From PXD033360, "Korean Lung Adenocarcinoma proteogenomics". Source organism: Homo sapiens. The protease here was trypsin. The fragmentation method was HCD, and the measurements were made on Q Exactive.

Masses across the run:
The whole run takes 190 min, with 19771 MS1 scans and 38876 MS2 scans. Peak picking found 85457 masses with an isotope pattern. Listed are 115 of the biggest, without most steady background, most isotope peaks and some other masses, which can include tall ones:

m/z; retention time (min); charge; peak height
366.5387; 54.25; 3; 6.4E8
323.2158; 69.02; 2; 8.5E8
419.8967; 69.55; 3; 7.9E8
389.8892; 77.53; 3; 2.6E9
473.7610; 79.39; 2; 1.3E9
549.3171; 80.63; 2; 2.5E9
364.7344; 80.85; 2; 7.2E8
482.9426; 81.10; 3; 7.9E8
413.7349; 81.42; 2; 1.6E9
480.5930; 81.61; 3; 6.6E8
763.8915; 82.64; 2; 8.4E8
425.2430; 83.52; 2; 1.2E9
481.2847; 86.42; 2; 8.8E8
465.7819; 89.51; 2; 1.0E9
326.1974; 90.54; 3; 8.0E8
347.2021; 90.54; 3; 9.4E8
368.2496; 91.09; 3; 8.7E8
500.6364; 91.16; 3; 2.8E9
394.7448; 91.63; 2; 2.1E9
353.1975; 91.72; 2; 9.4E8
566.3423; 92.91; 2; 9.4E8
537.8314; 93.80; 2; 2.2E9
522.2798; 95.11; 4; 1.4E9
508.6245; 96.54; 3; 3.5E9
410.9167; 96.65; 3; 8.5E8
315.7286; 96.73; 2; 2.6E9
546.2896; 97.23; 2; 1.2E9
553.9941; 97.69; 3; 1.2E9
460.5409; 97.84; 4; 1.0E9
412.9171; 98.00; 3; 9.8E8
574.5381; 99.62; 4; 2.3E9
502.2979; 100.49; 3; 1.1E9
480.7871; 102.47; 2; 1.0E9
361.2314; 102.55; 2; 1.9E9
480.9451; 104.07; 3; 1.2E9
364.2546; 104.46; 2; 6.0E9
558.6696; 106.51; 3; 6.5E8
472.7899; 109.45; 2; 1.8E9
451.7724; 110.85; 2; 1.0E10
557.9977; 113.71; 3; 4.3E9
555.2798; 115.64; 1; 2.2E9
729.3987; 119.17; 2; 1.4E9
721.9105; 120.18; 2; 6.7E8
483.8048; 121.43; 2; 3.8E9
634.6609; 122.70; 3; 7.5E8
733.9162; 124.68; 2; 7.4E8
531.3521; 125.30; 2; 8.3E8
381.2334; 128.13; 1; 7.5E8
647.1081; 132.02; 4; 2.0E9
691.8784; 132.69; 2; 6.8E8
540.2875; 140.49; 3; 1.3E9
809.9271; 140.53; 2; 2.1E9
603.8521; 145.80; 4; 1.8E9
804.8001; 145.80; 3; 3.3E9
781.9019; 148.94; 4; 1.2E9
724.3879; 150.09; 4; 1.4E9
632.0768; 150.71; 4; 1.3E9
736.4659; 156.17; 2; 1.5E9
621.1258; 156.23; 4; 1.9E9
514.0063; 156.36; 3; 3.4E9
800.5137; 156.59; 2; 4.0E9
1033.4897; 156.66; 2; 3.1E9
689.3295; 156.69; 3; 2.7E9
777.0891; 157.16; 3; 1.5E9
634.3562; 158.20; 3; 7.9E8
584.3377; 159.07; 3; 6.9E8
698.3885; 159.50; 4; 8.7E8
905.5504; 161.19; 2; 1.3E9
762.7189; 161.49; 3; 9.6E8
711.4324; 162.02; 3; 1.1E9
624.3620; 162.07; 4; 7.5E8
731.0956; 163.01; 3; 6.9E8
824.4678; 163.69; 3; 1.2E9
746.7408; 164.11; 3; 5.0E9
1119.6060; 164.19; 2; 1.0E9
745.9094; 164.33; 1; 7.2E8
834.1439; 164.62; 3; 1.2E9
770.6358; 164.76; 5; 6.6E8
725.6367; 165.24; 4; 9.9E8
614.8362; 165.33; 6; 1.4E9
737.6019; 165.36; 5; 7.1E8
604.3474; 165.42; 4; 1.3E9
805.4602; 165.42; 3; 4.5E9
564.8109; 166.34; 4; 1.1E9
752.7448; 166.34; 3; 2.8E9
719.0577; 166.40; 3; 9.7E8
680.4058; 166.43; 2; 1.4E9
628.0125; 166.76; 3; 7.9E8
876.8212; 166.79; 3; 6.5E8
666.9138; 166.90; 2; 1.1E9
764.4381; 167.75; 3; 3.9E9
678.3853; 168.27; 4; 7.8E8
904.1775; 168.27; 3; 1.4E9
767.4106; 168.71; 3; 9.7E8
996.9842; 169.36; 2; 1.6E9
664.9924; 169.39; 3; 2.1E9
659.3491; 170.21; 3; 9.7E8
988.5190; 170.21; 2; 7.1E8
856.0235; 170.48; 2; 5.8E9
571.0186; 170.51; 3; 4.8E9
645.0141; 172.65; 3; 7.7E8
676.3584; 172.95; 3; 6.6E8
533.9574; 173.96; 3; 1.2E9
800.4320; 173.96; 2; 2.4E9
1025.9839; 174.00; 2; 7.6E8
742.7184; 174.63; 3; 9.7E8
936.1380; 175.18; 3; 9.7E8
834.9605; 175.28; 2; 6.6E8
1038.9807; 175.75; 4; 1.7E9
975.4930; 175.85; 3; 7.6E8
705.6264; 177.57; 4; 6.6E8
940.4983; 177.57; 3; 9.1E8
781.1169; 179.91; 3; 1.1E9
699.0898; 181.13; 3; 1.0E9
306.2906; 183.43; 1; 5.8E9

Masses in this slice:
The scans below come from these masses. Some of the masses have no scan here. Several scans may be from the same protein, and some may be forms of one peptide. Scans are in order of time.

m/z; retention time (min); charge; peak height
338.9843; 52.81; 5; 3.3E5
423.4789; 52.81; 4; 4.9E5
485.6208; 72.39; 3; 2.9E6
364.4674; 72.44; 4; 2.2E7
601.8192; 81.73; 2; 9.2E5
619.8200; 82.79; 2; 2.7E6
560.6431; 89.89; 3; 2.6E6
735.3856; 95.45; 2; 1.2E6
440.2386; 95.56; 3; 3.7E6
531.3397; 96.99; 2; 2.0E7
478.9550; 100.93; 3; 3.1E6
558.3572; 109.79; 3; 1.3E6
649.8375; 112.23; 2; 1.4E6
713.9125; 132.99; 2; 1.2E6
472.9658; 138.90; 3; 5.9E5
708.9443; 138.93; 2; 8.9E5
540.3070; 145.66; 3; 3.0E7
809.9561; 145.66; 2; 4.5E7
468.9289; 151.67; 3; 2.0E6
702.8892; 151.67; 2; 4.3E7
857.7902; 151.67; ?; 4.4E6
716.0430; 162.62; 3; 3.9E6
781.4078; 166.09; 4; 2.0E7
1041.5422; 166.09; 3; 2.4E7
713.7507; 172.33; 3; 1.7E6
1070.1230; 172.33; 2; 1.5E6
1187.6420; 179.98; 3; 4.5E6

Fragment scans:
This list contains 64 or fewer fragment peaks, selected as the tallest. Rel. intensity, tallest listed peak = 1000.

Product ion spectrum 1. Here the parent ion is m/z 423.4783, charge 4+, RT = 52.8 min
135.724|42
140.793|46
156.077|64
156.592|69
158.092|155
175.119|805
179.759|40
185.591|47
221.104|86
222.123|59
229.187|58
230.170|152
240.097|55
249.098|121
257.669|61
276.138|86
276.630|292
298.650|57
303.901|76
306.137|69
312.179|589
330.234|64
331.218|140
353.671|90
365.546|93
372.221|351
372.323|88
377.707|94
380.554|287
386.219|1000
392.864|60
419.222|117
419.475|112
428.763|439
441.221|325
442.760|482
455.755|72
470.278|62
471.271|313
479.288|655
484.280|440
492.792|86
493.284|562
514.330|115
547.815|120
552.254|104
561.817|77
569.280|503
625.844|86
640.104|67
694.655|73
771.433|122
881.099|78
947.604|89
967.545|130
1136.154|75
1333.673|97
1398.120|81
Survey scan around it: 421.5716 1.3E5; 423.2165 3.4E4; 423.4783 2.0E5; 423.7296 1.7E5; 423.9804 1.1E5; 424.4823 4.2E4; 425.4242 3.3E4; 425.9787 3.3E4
Peak labels: 175.119 y1 +R, 312.179 y2 +H, 156.592 y2^2+, 441.221 y3 +E, 569.280 y4 +Q, 353.671 y5^2+ +H, 514.330 b2 +(+229.16)-RQ, 257.669 b2^2+, 771.433 b4 +QE, 386.219 b4^2+, 442.760 b5^2+ +L, 493.284 b6^2+ +T, 561.817 b7^2+ +H, 625.844 b8^2+ +Q, 158.092 y1-NH3, 552.254 y4-NH3, 276.138 y4-H2O^2+, 276.630 y4-NH3^2+, 377.707 b4-NH3^2+, 967.545 b6-H2O, 484.280 b6-H2O^2+, 419.222 parent-NH3^4+, 230.170 whole tag, 419.475 parent-NH3^4+ isotope
Peptide call: (+229.16)-RQQELTHQEHR, 0.99
Protein: Vinculin (VCL, P18206)

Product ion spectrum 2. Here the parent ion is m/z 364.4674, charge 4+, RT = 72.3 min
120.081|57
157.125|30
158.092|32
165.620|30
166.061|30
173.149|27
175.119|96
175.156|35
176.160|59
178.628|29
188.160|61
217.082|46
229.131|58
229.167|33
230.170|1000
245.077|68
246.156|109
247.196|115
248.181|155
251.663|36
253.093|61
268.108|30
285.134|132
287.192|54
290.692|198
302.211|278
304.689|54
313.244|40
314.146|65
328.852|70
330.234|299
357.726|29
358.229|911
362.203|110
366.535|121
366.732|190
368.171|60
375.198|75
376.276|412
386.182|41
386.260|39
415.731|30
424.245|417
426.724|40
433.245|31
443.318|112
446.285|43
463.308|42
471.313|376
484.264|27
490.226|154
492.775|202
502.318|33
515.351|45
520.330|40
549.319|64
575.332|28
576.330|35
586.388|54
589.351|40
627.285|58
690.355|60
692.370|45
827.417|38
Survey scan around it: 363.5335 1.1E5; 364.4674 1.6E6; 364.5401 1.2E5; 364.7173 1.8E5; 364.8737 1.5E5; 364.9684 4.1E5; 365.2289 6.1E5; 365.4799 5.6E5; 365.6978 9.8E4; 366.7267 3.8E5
Peak labels: 376.276 y1 +K(+229.16), 302.211 y3^2+ +AR, 366.732 y4^2+ +E, 424.245 y5^2+ +D, 492.775 y6^2+ +H, 328.852 y6^3+, 549.319 y7^2+ +L, 358.229 b1 +(+229.16)-Q, 471.313 b2 +L, 304.689 b3^2+ +H, 362.203 b4^2+ +D, 426.724 b5^2+ +E, 515.351 y2-NH3, 586.388 y3-NH3, 357.726 y4-H2O^2+, 415.731 y5-NH3^2+, 484.264 y6-NH3^2+, 330.234 a1, 443.318 a2, 217.082 int. DE-CO, 245.077 int. DE, 253.093 int. HD, 230.170 whole tag
Peptide call: (+229.16)-QLHDEARK(+229.16), 0.99
Protein: Vinculin (VCL, P18206)

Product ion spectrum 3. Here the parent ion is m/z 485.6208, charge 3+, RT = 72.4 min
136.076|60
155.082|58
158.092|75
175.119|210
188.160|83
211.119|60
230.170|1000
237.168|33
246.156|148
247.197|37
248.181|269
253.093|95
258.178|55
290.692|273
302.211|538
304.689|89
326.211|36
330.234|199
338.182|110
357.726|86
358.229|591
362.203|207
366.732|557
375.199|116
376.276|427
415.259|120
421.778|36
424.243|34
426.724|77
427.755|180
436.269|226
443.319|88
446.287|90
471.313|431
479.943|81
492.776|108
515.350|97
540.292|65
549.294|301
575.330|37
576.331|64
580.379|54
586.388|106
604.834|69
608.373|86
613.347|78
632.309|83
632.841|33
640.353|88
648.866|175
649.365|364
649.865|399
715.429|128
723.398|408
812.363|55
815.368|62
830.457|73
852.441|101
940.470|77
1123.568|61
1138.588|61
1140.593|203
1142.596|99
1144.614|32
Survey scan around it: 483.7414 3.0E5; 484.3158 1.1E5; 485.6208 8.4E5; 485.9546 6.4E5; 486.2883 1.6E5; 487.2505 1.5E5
Same neutral mass as scan 2, at another charge and at about the same time. Shared peaks include scan 2's b3^2+, b4^2+, b5^2+, y1, y3^2+, y4^2+, y5^2+ and y6^2+.
Peak labels: 376.276 y1 +K(+229.16), 302.211 y3^2+ +AR, 366.732 y4^2+ +E, 424.243 y5^2+ +D, 492.776 y6^2+ +H, 358.229 b1 +(+229.16)-Q, 471.313 b2 +L, 608.373 b3 +H, 304.689 b3^2+, 723.398 b4 +D, 362.203 b4^2+, 852.441 b5 +E, 426.724 b5^2+, 540.292 b7^2+ +AR, 515.350 y2-NH3, 258.178 y2-NH3^2+, 586.388 y3-NH3, 715.429 y4-NH3, 357.726 y4-H2O^2+, 830.457 y5-NH3, 330.234 a1, 443.319 a2, 580.379 a3, 479.943 parent-NH3^3+, 253.093 int. HD, 230.170 whole tag
Peptide call: (+229.16)-QLHDEARK(+229.16), 0.99
Protein: Vinculin (VCL, P18206)

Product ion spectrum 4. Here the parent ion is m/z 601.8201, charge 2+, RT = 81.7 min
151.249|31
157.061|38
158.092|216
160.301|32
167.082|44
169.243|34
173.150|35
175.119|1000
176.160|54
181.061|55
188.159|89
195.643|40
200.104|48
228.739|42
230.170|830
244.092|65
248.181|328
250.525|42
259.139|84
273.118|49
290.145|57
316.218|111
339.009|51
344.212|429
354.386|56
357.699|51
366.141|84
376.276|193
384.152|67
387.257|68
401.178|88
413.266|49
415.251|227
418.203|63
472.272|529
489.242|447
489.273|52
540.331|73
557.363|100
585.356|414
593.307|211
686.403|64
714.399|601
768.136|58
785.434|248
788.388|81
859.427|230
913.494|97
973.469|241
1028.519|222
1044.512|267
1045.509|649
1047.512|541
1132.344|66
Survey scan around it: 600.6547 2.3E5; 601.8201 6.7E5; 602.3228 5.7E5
Peak labels: 175.119 y1 +R, 290.145 y2 +D, 418.203 y3 +Q, 489.242 y4 +A, 788.388 y7 +GIE, 859.427 y8 +A, 344.212 b1 +(+229.16)-N, 415.251 b2 +A, 472.272 b3 +G, 585.356 b4 +I, 714.399 b5 +E, 785.434 b6 +A, 913.494 b7 +Q, 1028.519 b8 +D, 158.092 y1-NH3, 273.118 y2-NH3, 401.178 y3-NH3, 316.218 a1, 387.257 a2, 557.363 a4, 686.403 a5, 593.307 parent-NH3^2+, 200.104 int. AQ, 244.092 int. QD, 230.170 whole tag
Peptide call: (+229.16)-NAGIEAQDR, 0.99
Protein: Isoform 2 of Synaptopodin (SYNPO, Q8N3V7-2)

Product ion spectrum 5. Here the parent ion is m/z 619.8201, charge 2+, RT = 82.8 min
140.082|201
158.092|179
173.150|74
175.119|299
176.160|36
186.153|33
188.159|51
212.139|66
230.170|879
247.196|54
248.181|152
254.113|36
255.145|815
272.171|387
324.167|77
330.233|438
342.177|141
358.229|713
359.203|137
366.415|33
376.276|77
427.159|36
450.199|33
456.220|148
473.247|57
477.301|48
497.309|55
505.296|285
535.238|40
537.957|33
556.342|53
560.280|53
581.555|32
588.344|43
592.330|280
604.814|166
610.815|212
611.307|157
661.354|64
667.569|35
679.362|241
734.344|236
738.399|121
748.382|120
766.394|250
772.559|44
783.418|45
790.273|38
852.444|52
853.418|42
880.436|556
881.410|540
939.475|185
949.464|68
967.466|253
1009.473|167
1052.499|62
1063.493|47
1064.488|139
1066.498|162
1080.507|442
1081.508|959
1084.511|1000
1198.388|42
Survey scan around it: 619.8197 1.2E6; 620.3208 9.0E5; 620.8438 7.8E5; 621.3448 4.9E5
Peak labels: 175.119 y1 +R, 272.171 y2 +P, 359.203 y3 +S, 473.247 y4 +N, 560.280 y5 +S, 734.344 y7 +SS, 881.410 y8 +F, 358.229 b1 +(+229.16)-Q, 505.296 b2 +F, 592.330 b3 +S, 679.362 b4 +S, 766.394 b5 +S, 880.436 b6 +N, 967.466 b7 +S, 158.092 y1-NH3, 255.145 y2-NH3, 342.177 y3-NH3, 456.220 y4-NH3, 661.354 b4-H2O, 748.382 b5-H2O, 949.464 b7-H2O, 330.233 a1, 477.301 a2, 738.399 a5, 852.444 a6, 939.475 a7, 610.815 parent-H2O^2+, 611.307 parent-NH3^2+, 230.170 whole tag
Peptide call: (+229.16)-QFSSSNSPR, 0.99
Protein: ATP-dependent RNA helicase DHX58 (DHX58, Q96C10)

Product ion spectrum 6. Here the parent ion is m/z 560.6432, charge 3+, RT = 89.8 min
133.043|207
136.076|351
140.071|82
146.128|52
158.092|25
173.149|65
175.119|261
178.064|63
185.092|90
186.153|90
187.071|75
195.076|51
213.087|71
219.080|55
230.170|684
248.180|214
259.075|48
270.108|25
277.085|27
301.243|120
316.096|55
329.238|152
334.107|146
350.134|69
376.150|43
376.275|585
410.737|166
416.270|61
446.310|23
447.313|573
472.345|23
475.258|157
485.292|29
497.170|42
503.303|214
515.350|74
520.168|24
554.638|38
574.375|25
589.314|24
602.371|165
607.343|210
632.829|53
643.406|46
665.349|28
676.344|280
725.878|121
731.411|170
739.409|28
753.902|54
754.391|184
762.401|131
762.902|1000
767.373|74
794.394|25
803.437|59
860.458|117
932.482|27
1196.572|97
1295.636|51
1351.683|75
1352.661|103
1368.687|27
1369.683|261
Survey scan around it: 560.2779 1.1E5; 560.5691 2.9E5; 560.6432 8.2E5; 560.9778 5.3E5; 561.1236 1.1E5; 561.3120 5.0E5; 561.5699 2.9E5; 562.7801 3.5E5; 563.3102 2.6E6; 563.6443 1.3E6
Peak labels: 175.119 y1 +R, 410.737 y4^2+ +C(+57.02)QK(+229.16), 475.258 y5^2+ +E, 589.314 y7^2+ +VE, 632.829 y8^2+ +S, 1351.683 y9 +S, 676.344 y9^2+, 329.238 b1 +(+229.16)-V, 416.270 b2 +S, 503.303 b3 +S, 602.371 b4 +V, 731.411 b5 +E, 860.458 b6 +E, 158.092 y1-NH3, 515.350 y2-NH3, 643.406 y3-NH3, 803.437 y4-NH3, 932.482 y5-NH3, 485.292 b3-H2O, 301.243 a1, 574.375 a4, 554.638 parent-H2O^3+, 133.043 immonium C(cam), 230.170 whole tag
Peptide call: (+229.16)-VSSVEEC(+57.02)QK(+229.16)R, 0.99
Protein: Plasma kallikrein (KLKB1, P03952)

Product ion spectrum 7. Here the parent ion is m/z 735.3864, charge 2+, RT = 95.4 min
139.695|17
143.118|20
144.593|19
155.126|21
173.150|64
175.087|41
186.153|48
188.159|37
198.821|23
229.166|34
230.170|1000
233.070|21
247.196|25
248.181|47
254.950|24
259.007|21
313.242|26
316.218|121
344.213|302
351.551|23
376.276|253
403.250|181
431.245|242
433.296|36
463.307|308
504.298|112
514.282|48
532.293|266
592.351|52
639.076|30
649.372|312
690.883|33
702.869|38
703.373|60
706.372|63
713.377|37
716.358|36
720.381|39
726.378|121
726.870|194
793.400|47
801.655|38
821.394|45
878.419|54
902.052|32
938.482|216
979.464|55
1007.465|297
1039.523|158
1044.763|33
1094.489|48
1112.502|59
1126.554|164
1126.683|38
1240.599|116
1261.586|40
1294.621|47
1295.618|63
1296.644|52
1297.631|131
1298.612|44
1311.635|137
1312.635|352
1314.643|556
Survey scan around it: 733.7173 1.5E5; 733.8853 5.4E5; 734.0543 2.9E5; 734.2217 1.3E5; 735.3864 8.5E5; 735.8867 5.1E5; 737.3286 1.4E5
Peak labels: 376.276 y1 +K(+229.16), 463.307 y2 +S, 592.351 y3 +E, 649.372 y4 +G, 938.482 y6 +W(+15.99)S, 1039.523 y7 +T, 1126.554 y8 +S, 344.213 b1 +(+229.16)-N, 431.245 b2 +S, 532.293 b3 +T, 821.394 b5 +W(+15.99)S, 878.419 b6 +G, 1007.465 b7 +E, 1094.489 b8 +S, 514.282 b3-H2O, 716.358 b4-H2O, 316.218 a1, 403.250 a2, 504.298 a3, 793.400 a5, 979.464 a7, 726.378 parent-H2O^2+, 726.870 parent-NH3^2+, 230.170 whole tag
Peptide call: (+229.16)-NSTW(+15.99)SGESK(+229.16), 0.75; or another sequence or form, 0.25
Protein: Nucleolin (NCL, P19338), if the peptide is right

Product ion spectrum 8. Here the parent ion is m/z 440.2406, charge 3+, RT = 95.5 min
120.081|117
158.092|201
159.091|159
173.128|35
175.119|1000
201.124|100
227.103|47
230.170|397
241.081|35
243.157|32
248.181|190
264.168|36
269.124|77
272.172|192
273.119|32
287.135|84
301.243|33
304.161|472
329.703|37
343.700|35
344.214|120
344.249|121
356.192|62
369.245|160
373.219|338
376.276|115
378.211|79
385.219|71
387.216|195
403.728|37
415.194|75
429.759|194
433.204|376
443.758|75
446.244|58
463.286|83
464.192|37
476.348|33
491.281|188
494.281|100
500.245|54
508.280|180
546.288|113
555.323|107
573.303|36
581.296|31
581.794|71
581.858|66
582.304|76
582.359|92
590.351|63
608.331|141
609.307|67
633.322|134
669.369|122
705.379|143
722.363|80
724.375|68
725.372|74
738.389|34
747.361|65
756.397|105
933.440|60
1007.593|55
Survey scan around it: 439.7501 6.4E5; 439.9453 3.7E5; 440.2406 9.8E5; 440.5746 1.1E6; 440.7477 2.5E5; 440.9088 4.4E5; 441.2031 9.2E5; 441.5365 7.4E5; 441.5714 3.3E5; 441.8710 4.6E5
Peak labels: 175.119 y1 +R, 304.161 y2 +E, 433.204 y3 +E, 546.288 y4 +I, 633.322 y5 +S, 747.361 y6 +N, 933.440 y7 +W, 343.700 b3^2+ +(+229.16)-RWN, 387.216 b4^2+ +S, 443.758 b5^2+ +I, 508.280 b6^2+ +E, 158.092 y1-NH3, 287.135 y2-NH3, 415.194 y3-H2O, 555.323 b2-NH3, 669.369 b3-NH3, 756.397 b4-NH3, 378.211 b4-H2O^2+, 173.128 int. SI-CO, 201.124 int. SI, 159.091 immonium W, 230.170 whole tag
Peptide call: (+229.16)-RWNSIEER, 0.99
Protein: E3 ubiquitin-protein ligase CHIP (STUB1, Q9UNE7)

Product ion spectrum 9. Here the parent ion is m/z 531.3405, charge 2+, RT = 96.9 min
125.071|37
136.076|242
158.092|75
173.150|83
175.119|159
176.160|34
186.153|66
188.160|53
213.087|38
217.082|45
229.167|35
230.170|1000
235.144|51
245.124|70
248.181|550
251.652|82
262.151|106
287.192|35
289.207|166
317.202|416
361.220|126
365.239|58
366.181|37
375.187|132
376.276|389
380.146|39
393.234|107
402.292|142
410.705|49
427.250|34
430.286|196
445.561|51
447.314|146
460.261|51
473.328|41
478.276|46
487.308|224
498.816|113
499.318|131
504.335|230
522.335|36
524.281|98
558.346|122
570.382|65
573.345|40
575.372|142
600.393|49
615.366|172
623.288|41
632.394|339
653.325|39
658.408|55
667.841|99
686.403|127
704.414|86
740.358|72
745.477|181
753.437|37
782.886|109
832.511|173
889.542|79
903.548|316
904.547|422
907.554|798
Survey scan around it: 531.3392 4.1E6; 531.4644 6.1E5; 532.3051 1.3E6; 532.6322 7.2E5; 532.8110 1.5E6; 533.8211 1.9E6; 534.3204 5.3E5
Peak labels: 376.276 y1 +K(+229.16), 447.314 y2 +A, 504.335 y3 +G, 575.372 y4 +A, 632.394 y5 +G, 745.477 y6 +L, 317.202 b1 +(+229.16)-S, 430.286 b2 +L, 487.308 b3 +G, 558.346 b4 +A, 615.366 b5 +G, 686.403 b6 +A, 289.207 a1, 402.292 a2, 658.408 a6, 522.335 parent-H2O^2+, 230.170 whole tag
Peptide call: (+229.16)-SLGAGAK(+229.16), 0.99
Protein: Nucleophosmin (NPM1, P06748)

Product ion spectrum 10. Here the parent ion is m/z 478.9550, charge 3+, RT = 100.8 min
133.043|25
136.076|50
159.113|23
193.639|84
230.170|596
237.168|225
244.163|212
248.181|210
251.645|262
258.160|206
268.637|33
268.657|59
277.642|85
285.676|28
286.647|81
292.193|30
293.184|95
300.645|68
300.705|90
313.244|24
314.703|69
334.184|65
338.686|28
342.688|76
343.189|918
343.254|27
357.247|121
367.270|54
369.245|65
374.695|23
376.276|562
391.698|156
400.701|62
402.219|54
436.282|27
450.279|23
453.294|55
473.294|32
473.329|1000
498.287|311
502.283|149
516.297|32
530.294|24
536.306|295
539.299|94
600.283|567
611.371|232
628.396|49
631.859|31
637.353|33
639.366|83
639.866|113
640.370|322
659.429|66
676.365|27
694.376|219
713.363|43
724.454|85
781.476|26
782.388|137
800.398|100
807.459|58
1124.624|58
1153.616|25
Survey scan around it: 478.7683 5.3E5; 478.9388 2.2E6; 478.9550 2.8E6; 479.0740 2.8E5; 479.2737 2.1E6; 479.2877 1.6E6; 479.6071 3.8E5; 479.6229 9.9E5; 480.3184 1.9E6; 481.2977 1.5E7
Peak labels: 376.276 y1 +K(+229.16), 536.306 y2 +C(+57.02), 268.657 y2^2+, 637.353 y3 +T, 694.376 y4 +G, 807.459 y5 +L, 193.639 b1^2+ +(+229.16)-R, 258.160 b2^2+ +E, 628.396 b3 +I, 314.703 b3^2+, 450.279 b6^2+ +LGT, 530.294 b7^2+ +C(+57.02), 676.365 y4-H2O, 338.686 y4-H2O^2+, 516.297 y7-H2O^2+, 498.287 b2-NH3, 611.371 b3-NH3, 724.454 b4-NH3, 781.476 b5-NH3, 133.043 immonium C(cam), 230.170 whole tag
Peptide call: (+229.16)-REILGTC(+57.02)K(+229.16), 0.99
Protein: Vinculin (VCL, P18206)

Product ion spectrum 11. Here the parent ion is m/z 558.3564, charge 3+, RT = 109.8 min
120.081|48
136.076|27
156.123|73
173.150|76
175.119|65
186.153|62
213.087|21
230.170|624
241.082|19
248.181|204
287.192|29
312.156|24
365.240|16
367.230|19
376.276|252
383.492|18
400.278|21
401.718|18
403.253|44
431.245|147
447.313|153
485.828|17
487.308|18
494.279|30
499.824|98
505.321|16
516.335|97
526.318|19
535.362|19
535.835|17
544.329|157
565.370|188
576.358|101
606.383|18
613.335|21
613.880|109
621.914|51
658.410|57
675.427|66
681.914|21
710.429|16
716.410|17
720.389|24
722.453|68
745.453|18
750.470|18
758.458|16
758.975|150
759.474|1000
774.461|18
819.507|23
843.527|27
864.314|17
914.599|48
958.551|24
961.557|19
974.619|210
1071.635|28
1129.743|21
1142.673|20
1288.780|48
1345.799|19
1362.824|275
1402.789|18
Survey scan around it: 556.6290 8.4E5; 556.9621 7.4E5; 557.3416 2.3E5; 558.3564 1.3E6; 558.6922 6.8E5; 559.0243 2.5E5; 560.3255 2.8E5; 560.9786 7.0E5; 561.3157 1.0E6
Peak labels: 376.276 y1 +K(+229.16), 447.313 y2 +A, 576.358 y3 +E, 675.427 y4 +V, 1129.743 y6 +PK(+229.16), 565.370 y6^2+, 621.914 y7^2+ +L, 287.192 b1 +(+229.16)-G, 431.245 b3 +GS, 544.329 b4 +L, 499.824 b6^2+ +PK(+229.16), 613.880 b8^2+ +VE, 526.318 b4-H2O, 403.253 a3, 516.335 a4, 230.170 whole tag
Peptide call: (+229.16)-GGSLPK(+229.16)VEAK(+229.16), 0.99
Protein: Nucleophosmin (NPM1, P06748)

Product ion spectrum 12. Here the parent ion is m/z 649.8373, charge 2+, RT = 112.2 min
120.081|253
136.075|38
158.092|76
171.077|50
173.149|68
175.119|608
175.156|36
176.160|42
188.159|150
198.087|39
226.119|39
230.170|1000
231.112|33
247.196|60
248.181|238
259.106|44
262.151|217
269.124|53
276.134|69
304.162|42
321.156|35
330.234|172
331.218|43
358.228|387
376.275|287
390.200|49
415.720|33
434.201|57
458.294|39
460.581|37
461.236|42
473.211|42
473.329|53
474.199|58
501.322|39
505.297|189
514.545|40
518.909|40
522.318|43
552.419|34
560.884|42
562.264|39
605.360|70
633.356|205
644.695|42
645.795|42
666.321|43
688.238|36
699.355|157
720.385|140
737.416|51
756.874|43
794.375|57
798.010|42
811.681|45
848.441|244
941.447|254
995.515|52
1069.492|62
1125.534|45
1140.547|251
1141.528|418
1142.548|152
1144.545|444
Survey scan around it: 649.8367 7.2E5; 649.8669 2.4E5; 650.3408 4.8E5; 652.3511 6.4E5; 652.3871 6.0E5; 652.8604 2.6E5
Peak labels: 175.119 y1 +R, 304.162 y2 +E, 666.321 y5 +SQF, 794.375 y6 +Q, 941.447 y7 +F, 358.228 b1 +(+229.16)-Q, 505.297 b2 +F, 633.356 b3 +Q, 720.385 b4 +S, 848.441 b5 +Q, 995.515 b6 +F, 158.092 y1-NH3, 434.201 y3-NH3, 562.264 y4-NH3, 330.234 a1, 605.360 a3, 120.081 immonium F, 230.170 whole tag
Peptide call: (+229.16)-QFQSQFER, 0.99
Protein: Phosphatidylinositol 4-kinase type 2-beta (PI4K2B, Q8TCG2)

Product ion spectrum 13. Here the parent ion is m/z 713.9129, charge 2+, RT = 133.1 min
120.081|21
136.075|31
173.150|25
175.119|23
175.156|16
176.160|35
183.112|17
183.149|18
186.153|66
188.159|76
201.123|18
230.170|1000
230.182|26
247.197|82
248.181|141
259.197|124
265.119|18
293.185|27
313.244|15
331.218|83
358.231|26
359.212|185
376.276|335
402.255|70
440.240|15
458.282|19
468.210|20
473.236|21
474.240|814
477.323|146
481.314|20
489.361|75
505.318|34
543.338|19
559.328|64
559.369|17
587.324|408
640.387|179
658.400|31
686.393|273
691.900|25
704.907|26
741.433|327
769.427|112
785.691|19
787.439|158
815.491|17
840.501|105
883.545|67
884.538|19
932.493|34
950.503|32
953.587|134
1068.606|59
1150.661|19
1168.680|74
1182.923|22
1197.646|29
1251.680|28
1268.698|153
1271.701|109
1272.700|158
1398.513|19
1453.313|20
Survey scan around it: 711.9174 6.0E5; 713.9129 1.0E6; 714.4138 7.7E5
Peak labels: 376.276 y1 +K(+229.16), 477.323 y2 +T, 640.387 y3 +Y, 741.433 y4 +T, 840.501 y5 +V, 953.587 y6 +L, 1068.606 y7 +D, 359.212 b1 +(+229.16)-E, 474.240 b2 +D, 587.324 b3 +L, 686.393 b4 +V, 787.439 b5 +T, 950.503 b6 +Y, 769.427 b5-H2O, 932.493 b6-H2O, 331.218 a1, 559.328 a3, 658.400 a4, 704.907 parent-H2O^2+, 183.112 int. VT-H2O, 201.123 int. VT, 265.119 int. TY, 136.075 immonium Y, 230.170 whole tag
Peptide call: (+229.16)-EDLVTYTK(+229.16), 0.99
Protein: Vinculin (VCL, P18206)

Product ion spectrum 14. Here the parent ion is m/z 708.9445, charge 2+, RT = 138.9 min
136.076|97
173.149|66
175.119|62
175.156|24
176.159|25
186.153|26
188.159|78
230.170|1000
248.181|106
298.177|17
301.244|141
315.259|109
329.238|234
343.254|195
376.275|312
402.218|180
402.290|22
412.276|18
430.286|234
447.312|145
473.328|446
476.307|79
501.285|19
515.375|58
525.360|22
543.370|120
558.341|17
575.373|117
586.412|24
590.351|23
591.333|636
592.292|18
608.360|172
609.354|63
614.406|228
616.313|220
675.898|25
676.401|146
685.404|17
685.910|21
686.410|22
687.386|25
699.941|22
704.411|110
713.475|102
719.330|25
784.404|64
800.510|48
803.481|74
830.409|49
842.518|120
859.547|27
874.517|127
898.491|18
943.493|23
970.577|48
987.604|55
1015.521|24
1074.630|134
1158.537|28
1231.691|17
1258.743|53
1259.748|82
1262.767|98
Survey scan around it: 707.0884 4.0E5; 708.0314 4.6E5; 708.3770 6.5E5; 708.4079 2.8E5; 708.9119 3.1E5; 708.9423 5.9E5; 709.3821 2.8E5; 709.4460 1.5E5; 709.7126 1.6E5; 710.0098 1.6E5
Peak labels: 376.275 y1 +K(+229.16), 447.312 y2 +A, 575.373 y3 +Q, 704.411 y4 +E, 803.481 y5 +V, 874.517 y6 +A, 987.604 y7 +I, 1074.630 y8 +S, 343.254 b1 +(+229.16)-L, 430.286 b2 +S, 543.370 b3 +I, 614.406 b4 +A, 713.475 b5 +V, 842.518 b6 +E, 970.577 b7 +Q, 558.341 y3-NH3, 687.386 y4-NH3, 412.276 b2-H2O, 525.360 b3-H2O, 315.259 a1, 402.290 a2, 515.375 a3, 586.412 a4, 699.941 parent-H2O^2+, 230.170 whole tag
Peptide call: (+229.16)-LSIAVEQAK(+229.16), 0.99
Protein: Actin-related protein 5 (ACTR5, Q9H9F9)

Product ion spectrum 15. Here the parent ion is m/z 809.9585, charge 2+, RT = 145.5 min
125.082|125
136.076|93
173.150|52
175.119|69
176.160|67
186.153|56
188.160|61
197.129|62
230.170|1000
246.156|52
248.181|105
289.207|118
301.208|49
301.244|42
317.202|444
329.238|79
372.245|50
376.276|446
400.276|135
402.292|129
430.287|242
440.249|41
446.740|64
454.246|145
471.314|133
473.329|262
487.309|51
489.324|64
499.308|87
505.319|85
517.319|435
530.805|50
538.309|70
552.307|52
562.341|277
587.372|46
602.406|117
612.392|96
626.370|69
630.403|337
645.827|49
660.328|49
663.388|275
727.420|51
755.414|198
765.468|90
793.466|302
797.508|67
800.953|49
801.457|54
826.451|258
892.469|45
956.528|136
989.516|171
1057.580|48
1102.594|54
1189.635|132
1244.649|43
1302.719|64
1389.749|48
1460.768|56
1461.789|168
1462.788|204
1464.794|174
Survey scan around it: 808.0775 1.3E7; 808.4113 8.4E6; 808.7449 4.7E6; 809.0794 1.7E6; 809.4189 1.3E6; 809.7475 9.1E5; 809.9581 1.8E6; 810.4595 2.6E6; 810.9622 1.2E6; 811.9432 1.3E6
Peak labels: 376.276 y1 +K(+229.16), 505.319 y2 +E, 562.341 y3 +G, 663.388 y4 +T, 826.451 y5 +Y, 989.516 y6 +Y, 1102.594 y7 +L, 1189.635 y8 +S, 1302.719 y9 +I, 317.202 b1 +(+229.16)-S, 430.287 b2 +I, 517.319 b3 +S, 630.403 b4 +L, 793.466 b5 +Y, 956.528 b6 +Y, 1057.580 b7 +T, 487.309 y2-H2O, 499.308 b3-H2O, 612.392 b4-H2O, 289.207 a1, 402.292 a2, 489.324 a3, 602.406 a4, 765.468 a5, 800.953 parent-H2O^2+, 136.076 immonium Y, 230.170 whole tag, 801.457 parent-H2O^2+ isotope
Peptide call: (+229.16)-SISLYYTGEK(+229.16), 0.99
Protein: Nucleolin (NCL, P19338)

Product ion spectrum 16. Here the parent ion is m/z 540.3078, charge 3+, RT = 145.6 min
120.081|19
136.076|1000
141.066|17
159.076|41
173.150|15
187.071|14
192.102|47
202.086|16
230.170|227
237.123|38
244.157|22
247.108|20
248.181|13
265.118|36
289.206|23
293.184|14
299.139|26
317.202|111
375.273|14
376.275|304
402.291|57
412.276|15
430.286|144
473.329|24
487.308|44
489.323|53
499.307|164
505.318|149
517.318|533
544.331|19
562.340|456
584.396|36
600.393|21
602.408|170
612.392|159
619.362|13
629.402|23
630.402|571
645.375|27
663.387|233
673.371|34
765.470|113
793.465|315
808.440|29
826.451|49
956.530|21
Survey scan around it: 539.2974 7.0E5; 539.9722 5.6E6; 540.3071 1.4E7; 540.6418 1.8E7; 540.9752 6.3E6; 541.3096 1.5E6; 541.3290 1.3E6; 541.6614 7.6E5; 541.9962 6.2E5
The same neutral mass as scan 15, at another charge and at about the same time. Recurring here: scan 15's b4, b5, b6, y1, y2, y3, y4 and y5.
Peak labels: 376.275 y1 +K(+229.16), 505.318 y2 +E, 562.340 y3 +G, 663.387 y4 +T, 826.451 y5 +Y, 317.202 b1 +(+229.16)-S, 430.286 b2 +I, 517.318 b3 +S, 630.402 b4 +L, 793.465 b5 +Y, 956.530 b6 +Y, 487.308 y2-H2O, 244.157 y2-H2O^2+, 544.331 y3-H2O, 645.375 y4-H2O, 808.440 y5-H2O, 412.276 b2-H2O, 499.307 b3-H2O, 612.392 b4-H2O, 289.206 a1, 402.291 a2, 489.323 a3, 602.408 a4, 765.470 a5, 141.066 int. TG-H2O, 159.076 int. TG, 187.071 int. GE, 237.123 int. YT-CO, 247.108 int. YT-H2O, 265.118 int. YT, 136.076 immonium Y, 230.170 whole tag
Peptide call: (+229.16)-SISLYYTGEK(+229.16), 0.99
Protein: Nucleolin (NCL, P19338)

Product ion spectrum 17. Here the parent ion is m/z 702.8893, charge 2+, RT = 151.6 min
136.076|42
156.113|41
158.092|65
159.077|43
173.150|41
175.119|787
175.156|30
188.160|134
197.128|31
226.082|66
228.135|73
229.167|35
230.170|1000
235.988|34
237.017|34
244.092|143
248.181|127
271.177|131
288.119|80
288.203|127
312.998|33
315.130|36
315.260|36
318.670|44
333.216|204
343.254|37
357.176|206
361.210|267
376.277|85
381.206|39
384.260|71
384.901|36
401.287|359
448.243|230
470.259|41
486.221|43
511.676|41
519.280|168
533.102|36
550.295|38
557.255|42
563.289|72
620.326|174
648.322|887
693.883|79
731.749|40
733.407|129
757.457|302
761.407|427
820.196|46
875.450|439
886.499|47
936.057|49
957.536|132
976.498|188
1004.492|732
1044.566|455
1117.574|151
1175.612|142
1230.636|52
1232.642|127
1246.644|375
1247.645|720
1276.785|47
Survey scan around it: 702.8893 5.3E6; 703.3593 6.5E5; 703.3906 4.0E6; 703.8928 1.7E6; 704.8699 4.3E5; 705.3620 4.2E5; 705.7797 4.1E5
Peak labels: 175.119 y1 +R, 288.203 y2 +I, 401.287 y3 +I, 757.457 y6 +INE, 886.499 y7 +E, 957.536 y8 +A, 1044.566 y9 +S, 361.210 b1 +(+229.16)-M, 448.243 b2 +S, 519.280 b3 +A, 648.322 b4 +E, 761.407 b5 +I, 875.450 b6 +N, 1004.492 b7 +E, 1117.574 b8 +I, 158.092 y1-NH3, 271.177 y2-NH3, 384.260 y3-NH3, 333.216 a1, 620.326 a4, 733.407 a5, 976.498 a7, 693.883 parent-H2O^2+, 159.077 int. SA, 226.082 int. NE-H2O, 228.135 int. IN, 244.092 int. NE, 288.119 int. SAE, 357.176 int. EIN, 470.259 int. INEI, 486.221 int. EINE, 230.170 whole tag
Peptide call: (+229.16)-MSAEINEIIR, 0.99
Protein: Vinculin (VCL, P18206)

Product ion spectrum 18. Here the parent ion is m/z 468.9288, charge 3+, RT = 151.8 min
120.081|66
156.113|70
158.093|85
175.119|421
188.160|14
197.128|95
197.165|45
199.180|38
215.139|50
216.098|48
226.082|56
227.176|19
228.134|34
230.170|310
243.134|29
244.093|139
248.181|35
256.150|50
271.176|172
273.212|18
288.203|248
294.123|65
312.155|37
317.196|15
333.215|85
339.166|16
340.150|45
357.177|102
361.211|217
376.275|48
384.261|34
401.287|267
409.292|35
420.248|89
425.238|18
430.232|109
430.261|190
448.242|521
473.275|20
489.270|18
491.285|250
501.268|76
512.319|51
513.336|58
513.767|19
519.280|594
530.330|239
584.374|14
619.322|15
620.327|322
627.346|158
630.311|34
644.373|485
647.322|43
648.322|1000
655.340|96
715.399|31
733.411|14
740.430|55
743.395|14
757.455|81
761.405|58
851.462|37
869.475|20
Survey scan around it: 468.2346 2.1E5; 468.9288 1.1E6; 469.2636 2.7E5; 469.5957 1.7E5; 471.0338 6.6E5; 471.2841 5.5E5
Same neutral mass as scan 17, at another charge and at about the same time. Recurring here: scan 17's b2, b3, b4, b5, y1, y2, y3 and y6.
Peak labels: 175.119 y1 +R, 288.203 y2 +I, 401.287 y3 +I, 530.330 y4 +E, 644.373 y5 +N, 757.455 y6 +I, 361.211 b1 +(+229.16)-M, 448.242 b2 +S, 519.280 b3 +A, 648.322 b4 +E, 761.405 b5 +I, 158.093 y1-NH3, 271.176 y2-NH3, 384.261 y3-NH3, 512.319 y4-H2O, 627.346 y5-NH3, 740.430 y6-NH3, 869.475 y7-NH3, 430.232 b2-H2O, 501.268 b3-H2O, 630.311 b4-H2O, 743.395 b5-H2O, 333.215 a1, 420.248 a2, 491.285 a3, 620.327 a4, 733.411 a5, 199.180 int. II-CO, 215.139 int. EI-CO, 216.098 int. NE-CO, 226.082 int. NE-H2O, 227.176 int. II, 228.134 int. IN, 243.134 int. EI, 244.093 int. NE, 339.166 int. EIN-H2O, 357.177 int. EIN, 230.170 whole tag
Peptide call: (+229.16)-MSAEINEIIR, 0.99
Protein: Vinculin (VCL, P18206)

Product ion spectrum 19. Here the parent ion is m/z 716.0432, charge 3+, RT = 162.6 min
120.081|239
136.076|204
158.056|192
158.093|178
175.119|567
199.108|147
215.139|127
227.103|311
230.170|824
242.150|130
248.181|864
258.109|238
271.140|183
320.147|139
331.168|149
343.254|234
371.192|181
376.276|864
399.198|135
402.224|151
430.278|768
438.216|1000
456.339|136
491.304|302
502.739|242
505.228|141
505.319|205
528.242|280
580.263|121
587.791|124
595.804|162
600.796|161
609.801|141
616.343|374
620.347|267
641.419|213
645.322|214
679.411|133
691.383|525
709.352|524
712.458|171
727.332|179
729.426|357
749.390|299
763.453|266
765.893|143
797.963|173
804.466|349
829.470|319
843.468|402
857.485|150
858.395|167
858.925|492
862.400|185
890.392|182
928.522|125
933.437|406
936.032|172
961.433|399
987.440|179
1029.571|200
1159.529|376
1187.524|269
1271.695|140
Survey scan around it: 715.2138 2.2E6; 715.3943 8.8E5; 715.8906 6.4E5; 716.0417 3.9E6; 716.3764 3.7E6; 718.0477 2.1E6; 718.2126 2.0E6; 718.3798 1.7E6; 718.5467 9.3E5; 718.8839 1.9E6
Peak labels: 175.119 y1 +R, 430.278 y4 +LAA, 616.343 y6 +AD, 729.426 y7 +L, 857.485 y8 +Q, 928.522 y9 +A, 1029.571 y10 +T, 1271.695 y12 +Q(+0.98)L, 505.228 b2 +(+229.16)-C(+57.02)D, 331.168 b3^2+ +R, 438.216 b5^2+ +VD, 502.739 b6^2+ +Q(+0.98), 609.801 b8^2+ +LT, 645.322 b9^2+ +A, 709.352 b10^2+ +Q, 765.893 b11^2+ +L, 858.925 b13^2+ +AD, 158.093 y1-NH3, 858.395 b5-NH3, 987.440 b6-NH3, 600.796 b8-H2O^2+, 371.192 int. ADLA, 230.170 whole tag
Peptide call: (+229.16)-C(+57.02)DRVDQ(+0.98)LTAQLADLAAR, 0.99
Protein: Vinculin (VCL, P18206)

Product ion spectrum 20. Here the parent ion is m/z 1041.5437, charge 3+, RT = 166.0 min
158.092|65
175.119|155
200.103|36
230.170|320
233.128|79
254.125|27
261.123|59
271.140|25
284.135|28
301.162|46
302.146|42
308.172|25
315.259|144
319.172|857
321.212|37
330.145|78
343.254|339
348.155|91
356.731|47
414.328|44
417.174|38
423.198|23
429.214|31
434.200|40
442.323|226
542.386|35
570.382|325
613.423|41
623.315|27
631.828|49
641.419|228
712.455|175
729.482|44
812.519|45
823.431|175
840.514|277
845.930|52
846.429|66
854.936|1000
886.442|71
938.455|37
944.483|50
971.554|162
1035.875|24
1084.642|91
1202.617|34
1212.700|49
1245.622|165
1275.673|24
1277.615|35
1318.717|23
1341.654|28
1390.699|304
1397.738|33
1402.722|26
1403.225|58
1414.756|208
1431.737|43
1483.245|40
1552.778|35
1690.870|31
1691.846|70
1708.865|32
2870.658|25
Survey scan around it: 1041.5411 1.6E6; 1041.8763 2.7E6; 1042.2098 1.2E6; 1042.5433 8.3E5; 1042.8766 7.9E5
Peak labels: 175.119 y1 +R, 319.172 y3 +GS, 434.200 y4 +D, 823.431 y7 +YLI, 938.455 y8 +D, 631.828 y11^2+ +PAR, 1708.865 y15, 854.936 y15^2+, 1390.699 y25^2+, 343.254 b1 +(+229.16)-L, 442.323 b2 +V, 570.382 b3 +Q, 641.419 b4 +A, 712.455 b5 +A, 840.514 b6 +Q, 971.554 b7 +M, 1084.642 b8 +L, 1212.700 b9 +Q, 1414.756 b11 +SD, 1402.722 b23^2+, 158.092 y1-NH3, 301.162 y3-H2O, 302.146 y3-NH3, 417.174 y4-NH3, 1245.622 y11-NH3, 623.315 y11-NH3^2+, 1691.846 y15-NH3, 845.930 y15-H2O^2+, 846.429 y15-NH3^2+, 1397.738 b11-NH3, 315.259 a1, 414.328 a2, 542.386 a3, 613.423 a4, 812.519 a6, 1035.875 parent-NH3^3+, 200.103 int. QA, 233.128 int. PY-CO, 261.123 int. PY, 271.140 int. QAA, 330.145 int. PYS-H2O, 348.155 int. PYS, 230.170 whole tag, 1403.225 b23^2+ isotope
Peptide call: (+229.16)-LVQAAQMLQSDPYSVPARDYLIDGSR, 0.99
Protein: Vinculin (VCL, P18206)

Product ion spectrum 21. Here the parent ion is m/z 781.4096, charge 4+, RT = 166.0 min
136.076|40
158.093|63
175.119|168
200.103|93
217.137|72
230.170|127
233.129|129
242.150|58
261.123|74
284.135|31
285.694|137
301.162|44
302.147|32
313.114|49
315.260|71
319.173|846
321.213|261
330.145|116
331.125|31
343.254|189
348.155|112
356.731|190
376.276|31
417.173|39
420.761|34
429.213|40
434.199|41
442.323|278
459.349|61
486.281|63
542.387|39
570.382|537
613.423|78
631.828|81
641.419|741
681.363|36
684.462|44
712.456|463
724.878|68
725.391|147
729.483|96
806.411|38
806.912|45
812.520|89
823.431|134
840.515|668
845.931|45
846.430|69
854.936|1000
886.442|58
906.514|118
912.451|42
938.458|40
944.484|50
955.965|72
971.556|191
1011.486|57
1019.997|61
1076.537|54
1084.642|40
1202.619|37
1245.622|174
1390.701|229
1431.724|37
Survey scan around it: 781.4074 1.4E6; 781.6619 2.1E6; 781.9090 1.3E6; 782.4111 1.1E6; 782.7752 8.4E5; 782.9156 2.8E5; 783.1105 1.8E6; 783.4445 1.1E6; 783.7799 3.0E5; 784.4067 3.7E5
Same neutral mass as scan 20, at another charge and at about the same time. Recurring here: that scan's b8, y1, y3, y4, y7, y8, y11^2+ and y15^2+.
Peak labels: 175.119 y1 +R, 319.173 y3 +GS, 434.199 y4 +D, 823.431 y7 +YLI, 938.458 y8 +D, 631.828 y11^2+ +PAR, 681.363 y12^2+ +V, 724.878 y13^2+ +S, 806.411 y14^2+ +Y, 854.936 y15^2+ +P, 912.451 y16^2+ +D, 955.965 y17^2+ +S, 1019.997 y18^2+ +Q, 1076.537 y19^2+ +L, 343.254 b1 +(+229.16)-L, 442.323 b2 +V, 570.382 b3 +Q, 641.419 b4 +A, 712.456 b5 +A, 840.515 b6 +Q, 971.556 b7 +M, 1084.642 b8 +L, 158.093 y1-NH3, 301.162 y3-H2O, 302.147 y3-NH3, 417.173 y4-NH3, 1245.622 y11-NH3, 1431.724 y13-NH3, 845.931 y15-H2O^2+, 846.430 y15-NH3^2+, 1011.486 y18-NH3^2+, 315.260 a1, 542.387 a3, 613.423 a4, 684.462 a5, 812.520 a6, 200.103 int. QA, 233.129 int. PY-CO, 242.150 int. LQ, 261.123 int. PY, 313.114 int. QSD-H2O, 330.145 int. PYS-H2O, 331.125 int. QSD, 348.155 int. PYS, 136.076 immonium Y, 230.170 whole tag, 806.912 y14^2+ isotope
Peptide call: (+229.16)-LVQAAQMLQSDPYSVPARDYLIDGSR, 0.99
Protein: Vinculin (VCL, P18206)

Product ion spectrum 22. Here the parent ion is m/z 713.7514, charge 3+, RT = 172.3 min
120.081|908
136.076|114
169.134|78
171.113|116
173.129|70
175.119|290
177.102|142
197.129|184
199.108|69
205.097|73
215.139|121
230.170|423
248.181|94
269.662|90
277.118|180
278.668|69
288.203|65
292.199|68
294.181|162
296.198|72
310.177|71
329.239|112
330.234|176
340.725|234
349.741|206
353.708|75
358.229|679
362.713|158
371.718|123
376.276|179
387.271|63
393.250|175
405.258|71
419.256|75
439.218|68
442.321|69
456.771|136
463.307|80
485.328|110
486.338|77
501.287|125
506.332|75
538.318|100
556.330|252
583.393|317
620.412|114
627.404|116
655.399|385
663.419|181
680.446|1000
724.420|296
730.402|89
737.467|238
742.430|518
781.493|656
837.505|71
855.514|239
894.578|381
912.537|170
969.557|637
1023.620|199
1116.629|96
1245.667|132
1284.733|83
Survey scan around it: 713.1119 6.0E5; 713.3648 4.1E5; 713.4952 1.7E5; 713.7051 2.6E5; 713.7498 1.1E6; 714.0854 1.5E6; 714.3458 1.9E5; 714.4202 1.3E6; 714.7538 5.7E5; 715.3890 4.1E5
Peak labels: 175.119 y1 +R, 288.203 y2 +L, 387.271 y3 +V, 486.338 y4 +V, 583.393 y5 +P, 292.199 y5^2+, 680.446 y6 +P, 340.725 y6^2+, 781.493 y7 +T, 894.578 y8 +I, 1023.620 y9 +E, 1284.733 y12 +GGF, 358.229 b1 +(+229.16)-Q, 556.330 b3 +PT, 655.399 b4 +V, 742.430 b5 +S, 855.514 b6 +L, 912.537 b7 +G, 969.557 b8 +G, 1116.629 b9 +F, 1245.667 b10 +E, 663.419 y6-NH3, 538.318 b3-H2O, 724.420 b5-H2O, 837.505 b6-H2O, 330.234 a1, 627.404 a4, 169.134 int. PV-CO, 171.113 int. LG, 177.102 int. GF-CO, 197.129 int. PV, 199.108 int. PT, 205.097 int. GF, 215.139 int. IT, 277.118 int. FE, 294.181 int. PPV, 296.198 int. PVV, 393.250 int. PPVV, 506.332 int. PPVVL, 120.081 immonium F, 230.170 whole tag
Peptide call: (+229.16)-QPTVSLGGFEITPPVVLR, 0.99
Protein: Nucleophosmin (NPM1, P06748)

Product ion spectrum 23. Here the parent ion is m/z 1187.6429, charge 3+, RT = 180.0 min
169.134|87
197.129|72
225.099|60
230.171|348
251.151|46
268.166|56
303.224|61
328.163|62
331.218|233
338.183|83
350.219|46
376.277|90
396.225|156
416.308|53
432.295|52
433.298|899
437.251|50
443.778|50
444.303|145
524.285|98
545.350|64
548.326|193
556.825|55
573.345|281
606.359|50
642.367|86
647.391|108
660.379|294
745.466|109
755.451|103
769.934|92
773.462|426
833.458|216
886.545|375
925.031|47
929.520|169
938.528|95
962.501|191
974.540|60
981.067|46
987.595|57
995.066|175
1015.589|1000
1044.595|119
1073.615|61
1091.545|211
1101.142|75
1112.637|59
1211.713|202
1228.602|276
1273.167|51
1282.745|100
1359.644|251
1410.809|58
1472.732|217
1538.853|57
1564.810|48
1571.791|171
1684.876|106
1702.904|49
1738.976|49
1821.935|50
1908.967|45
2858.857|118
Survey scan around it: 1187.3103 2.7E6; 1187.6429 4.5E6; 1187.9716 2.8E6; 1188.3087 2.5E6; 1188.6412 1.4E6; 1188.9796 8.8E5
Peak labels: 376.277 y1 +K(+229.16), 433.298 y2 +G, 548.326 y3 +D, 647.391 y4 +V, 833.458 y6 +GE, 962.501 y7 +E, 1091.545 y8 +E, 1228.602 y9 +H, 1359.644 y10 +M, 1472.732 y11 +I, 1571.791 y12 +V, 1684.876 y13 +L, 1821.935 y14 +H, 1908.967 y15 +S, 1273.167 y21^2+, 331.218 b1 +(+229.16)-T, 444.303 b2 +I, 573.345 b3 +E, 660.379 b4 +S, 773.462 b5 +I, 886.545 b6 +L, 1015.589 b7 +E, 1112.637 b8 +P, 1211.713 b9 +V, 1282.745 b10 +A, 1410.809 b11 +Q, 1538.853 b12 +Q, 1738.976 b14 +IS, 938.528 b15^2+ +H, 995.066 b16^2+ +L, 1044.595 b17^2+ +V, 1101.142 b18^2+ +I, 642.367 b4-H2O, 755.451 b5-H2O, 929.520 b15-H2O^2+, 303.224 a1, 416.308 a2, 545.350 a3, 745.466 a5, 987.595 a7, 169.134 int. PV-CO, 197.129 int. PV, 225.099 int. SH, 251.151 int. HL, 268.166 int. PVA, 328.163 int. AQQ, 338.183 int. ISH, 350.219 int. HLV, 396.225 int. PVAQ, 437.251 int. SHLV, 524.285 int. PVAQQ, 230.171 whole tag
Peptide call: (+229.16)-TIESILEPVAQQISHLVIMHEEGEVDGK(+229.16) picked at isotope +1, 0.99
Protein: Vinculin (VCL, P18206)

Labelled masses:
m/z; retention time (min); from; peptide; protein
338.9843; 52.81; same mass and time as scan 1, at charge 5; (+229.16)-RQQELTHQEHR; VCL
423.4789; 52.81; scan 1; (+229.16)-RQQELTHQEHR; VCL
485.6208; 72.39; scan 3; (+229.16)-QLHDEARK(+229.16); VCL
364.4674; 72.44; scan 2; (+229.16)-QLHDEARK(+229.16); VCL
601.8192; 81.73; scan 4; (+229.16)-NAGIEAQDR; SYNPO
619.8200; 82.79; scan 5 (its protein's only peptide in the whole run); (+229.16)-QFSSSNSPR; DHX58 (rests on one peptide)
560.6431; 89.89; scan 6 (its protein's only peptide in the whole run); (+229.16)-VSSVEEC(+57.02)QK(+229.16)R; KLKB1 (rests on one peptide)
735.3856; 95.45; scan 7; (+229.16)-NSTW(+15.99)SGESK(+229.16) (uncertain); NCL, if the peptide is right
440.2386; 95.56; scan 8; (+229.16)-RWNSIEER; STUB1
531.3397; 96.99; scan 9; (+229.16)-SLGAGAK(+229.16); NPM1
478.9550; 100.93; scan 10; (+229.16)-REILGTC(+57.02)K(+229.16); VCL
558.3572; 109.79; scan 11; (+229.16)-GGSLPK(+229.16)VEAK(+229.16); NPM1
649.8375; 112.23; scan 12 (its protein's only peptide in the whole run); (+229.16)-QFQSQFER; PI4K2B (rests on one peptide)
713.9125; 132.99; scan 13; (+229.16)-EDLVTYTK(+229.16); VCL
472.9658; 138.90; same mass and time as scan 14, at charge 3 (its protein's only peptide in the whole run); (+229.16)-LSIAVEQAK(+229.16); ACTR5 (rests on one peptide)
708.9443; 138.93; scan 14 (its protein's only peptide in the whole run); (+229.16)-LSIAVEQAK(+229.16); ACTR5 (rests on one peptide)
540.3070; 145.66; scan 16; (+229.16)-SISLYYTGEK(+229.16); NCL
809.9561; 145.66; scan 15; (+229.16)-SISLYYTGEK(+229.16); NCL
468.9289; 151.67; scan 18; (+229.16)-MSAEINEIIR; VCL
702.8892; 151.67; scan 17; (+229.16)-MSAEINEIIR; VCL
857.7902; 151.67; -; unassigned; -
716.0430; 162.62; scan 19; (+229.16)-C(+57.02)DRVDQ(+0.98)LTAQLADLAAR; VCL
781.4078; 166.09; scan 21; (+229.16)-LVQAAQMLQSDPYSVPARDYLIDGSR; VCL
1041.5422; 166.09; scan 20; (+229.16)-LVQAAQMLQSDPYSVPARDYLIDGSR; VCL
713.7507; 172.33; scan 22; (+229.16)-QPTVSLGGFEITPPVVLR; NPM1
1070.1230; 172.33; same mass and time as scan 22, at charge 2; (+229.16)-QPTVSLGGFEITPPVVLR; NPM1
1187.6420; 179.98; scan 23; (+229.16)-TIESILEPVAQQISHLVIMHEEGEVDGK(+229.16) picked at isotope +1; VCL

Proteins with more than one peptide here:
- Scans 1, 2, 3, 10, 13, 17, 18, 19, 20, 21 and 23: 8 peptides of Vinculin (VCL, P18206). These scans cover residues 8-35, 88-113, 155-162, 178-188, 237-246, 319-326, 545-561 and 904-911 of its 1134 residues.
- Scans 9, 11 and 22: 3 peptides of Nucleophosmin (NPM1, P06748). These scans cover residues 48-54, 84-101 and 258-267 of its 294 residues.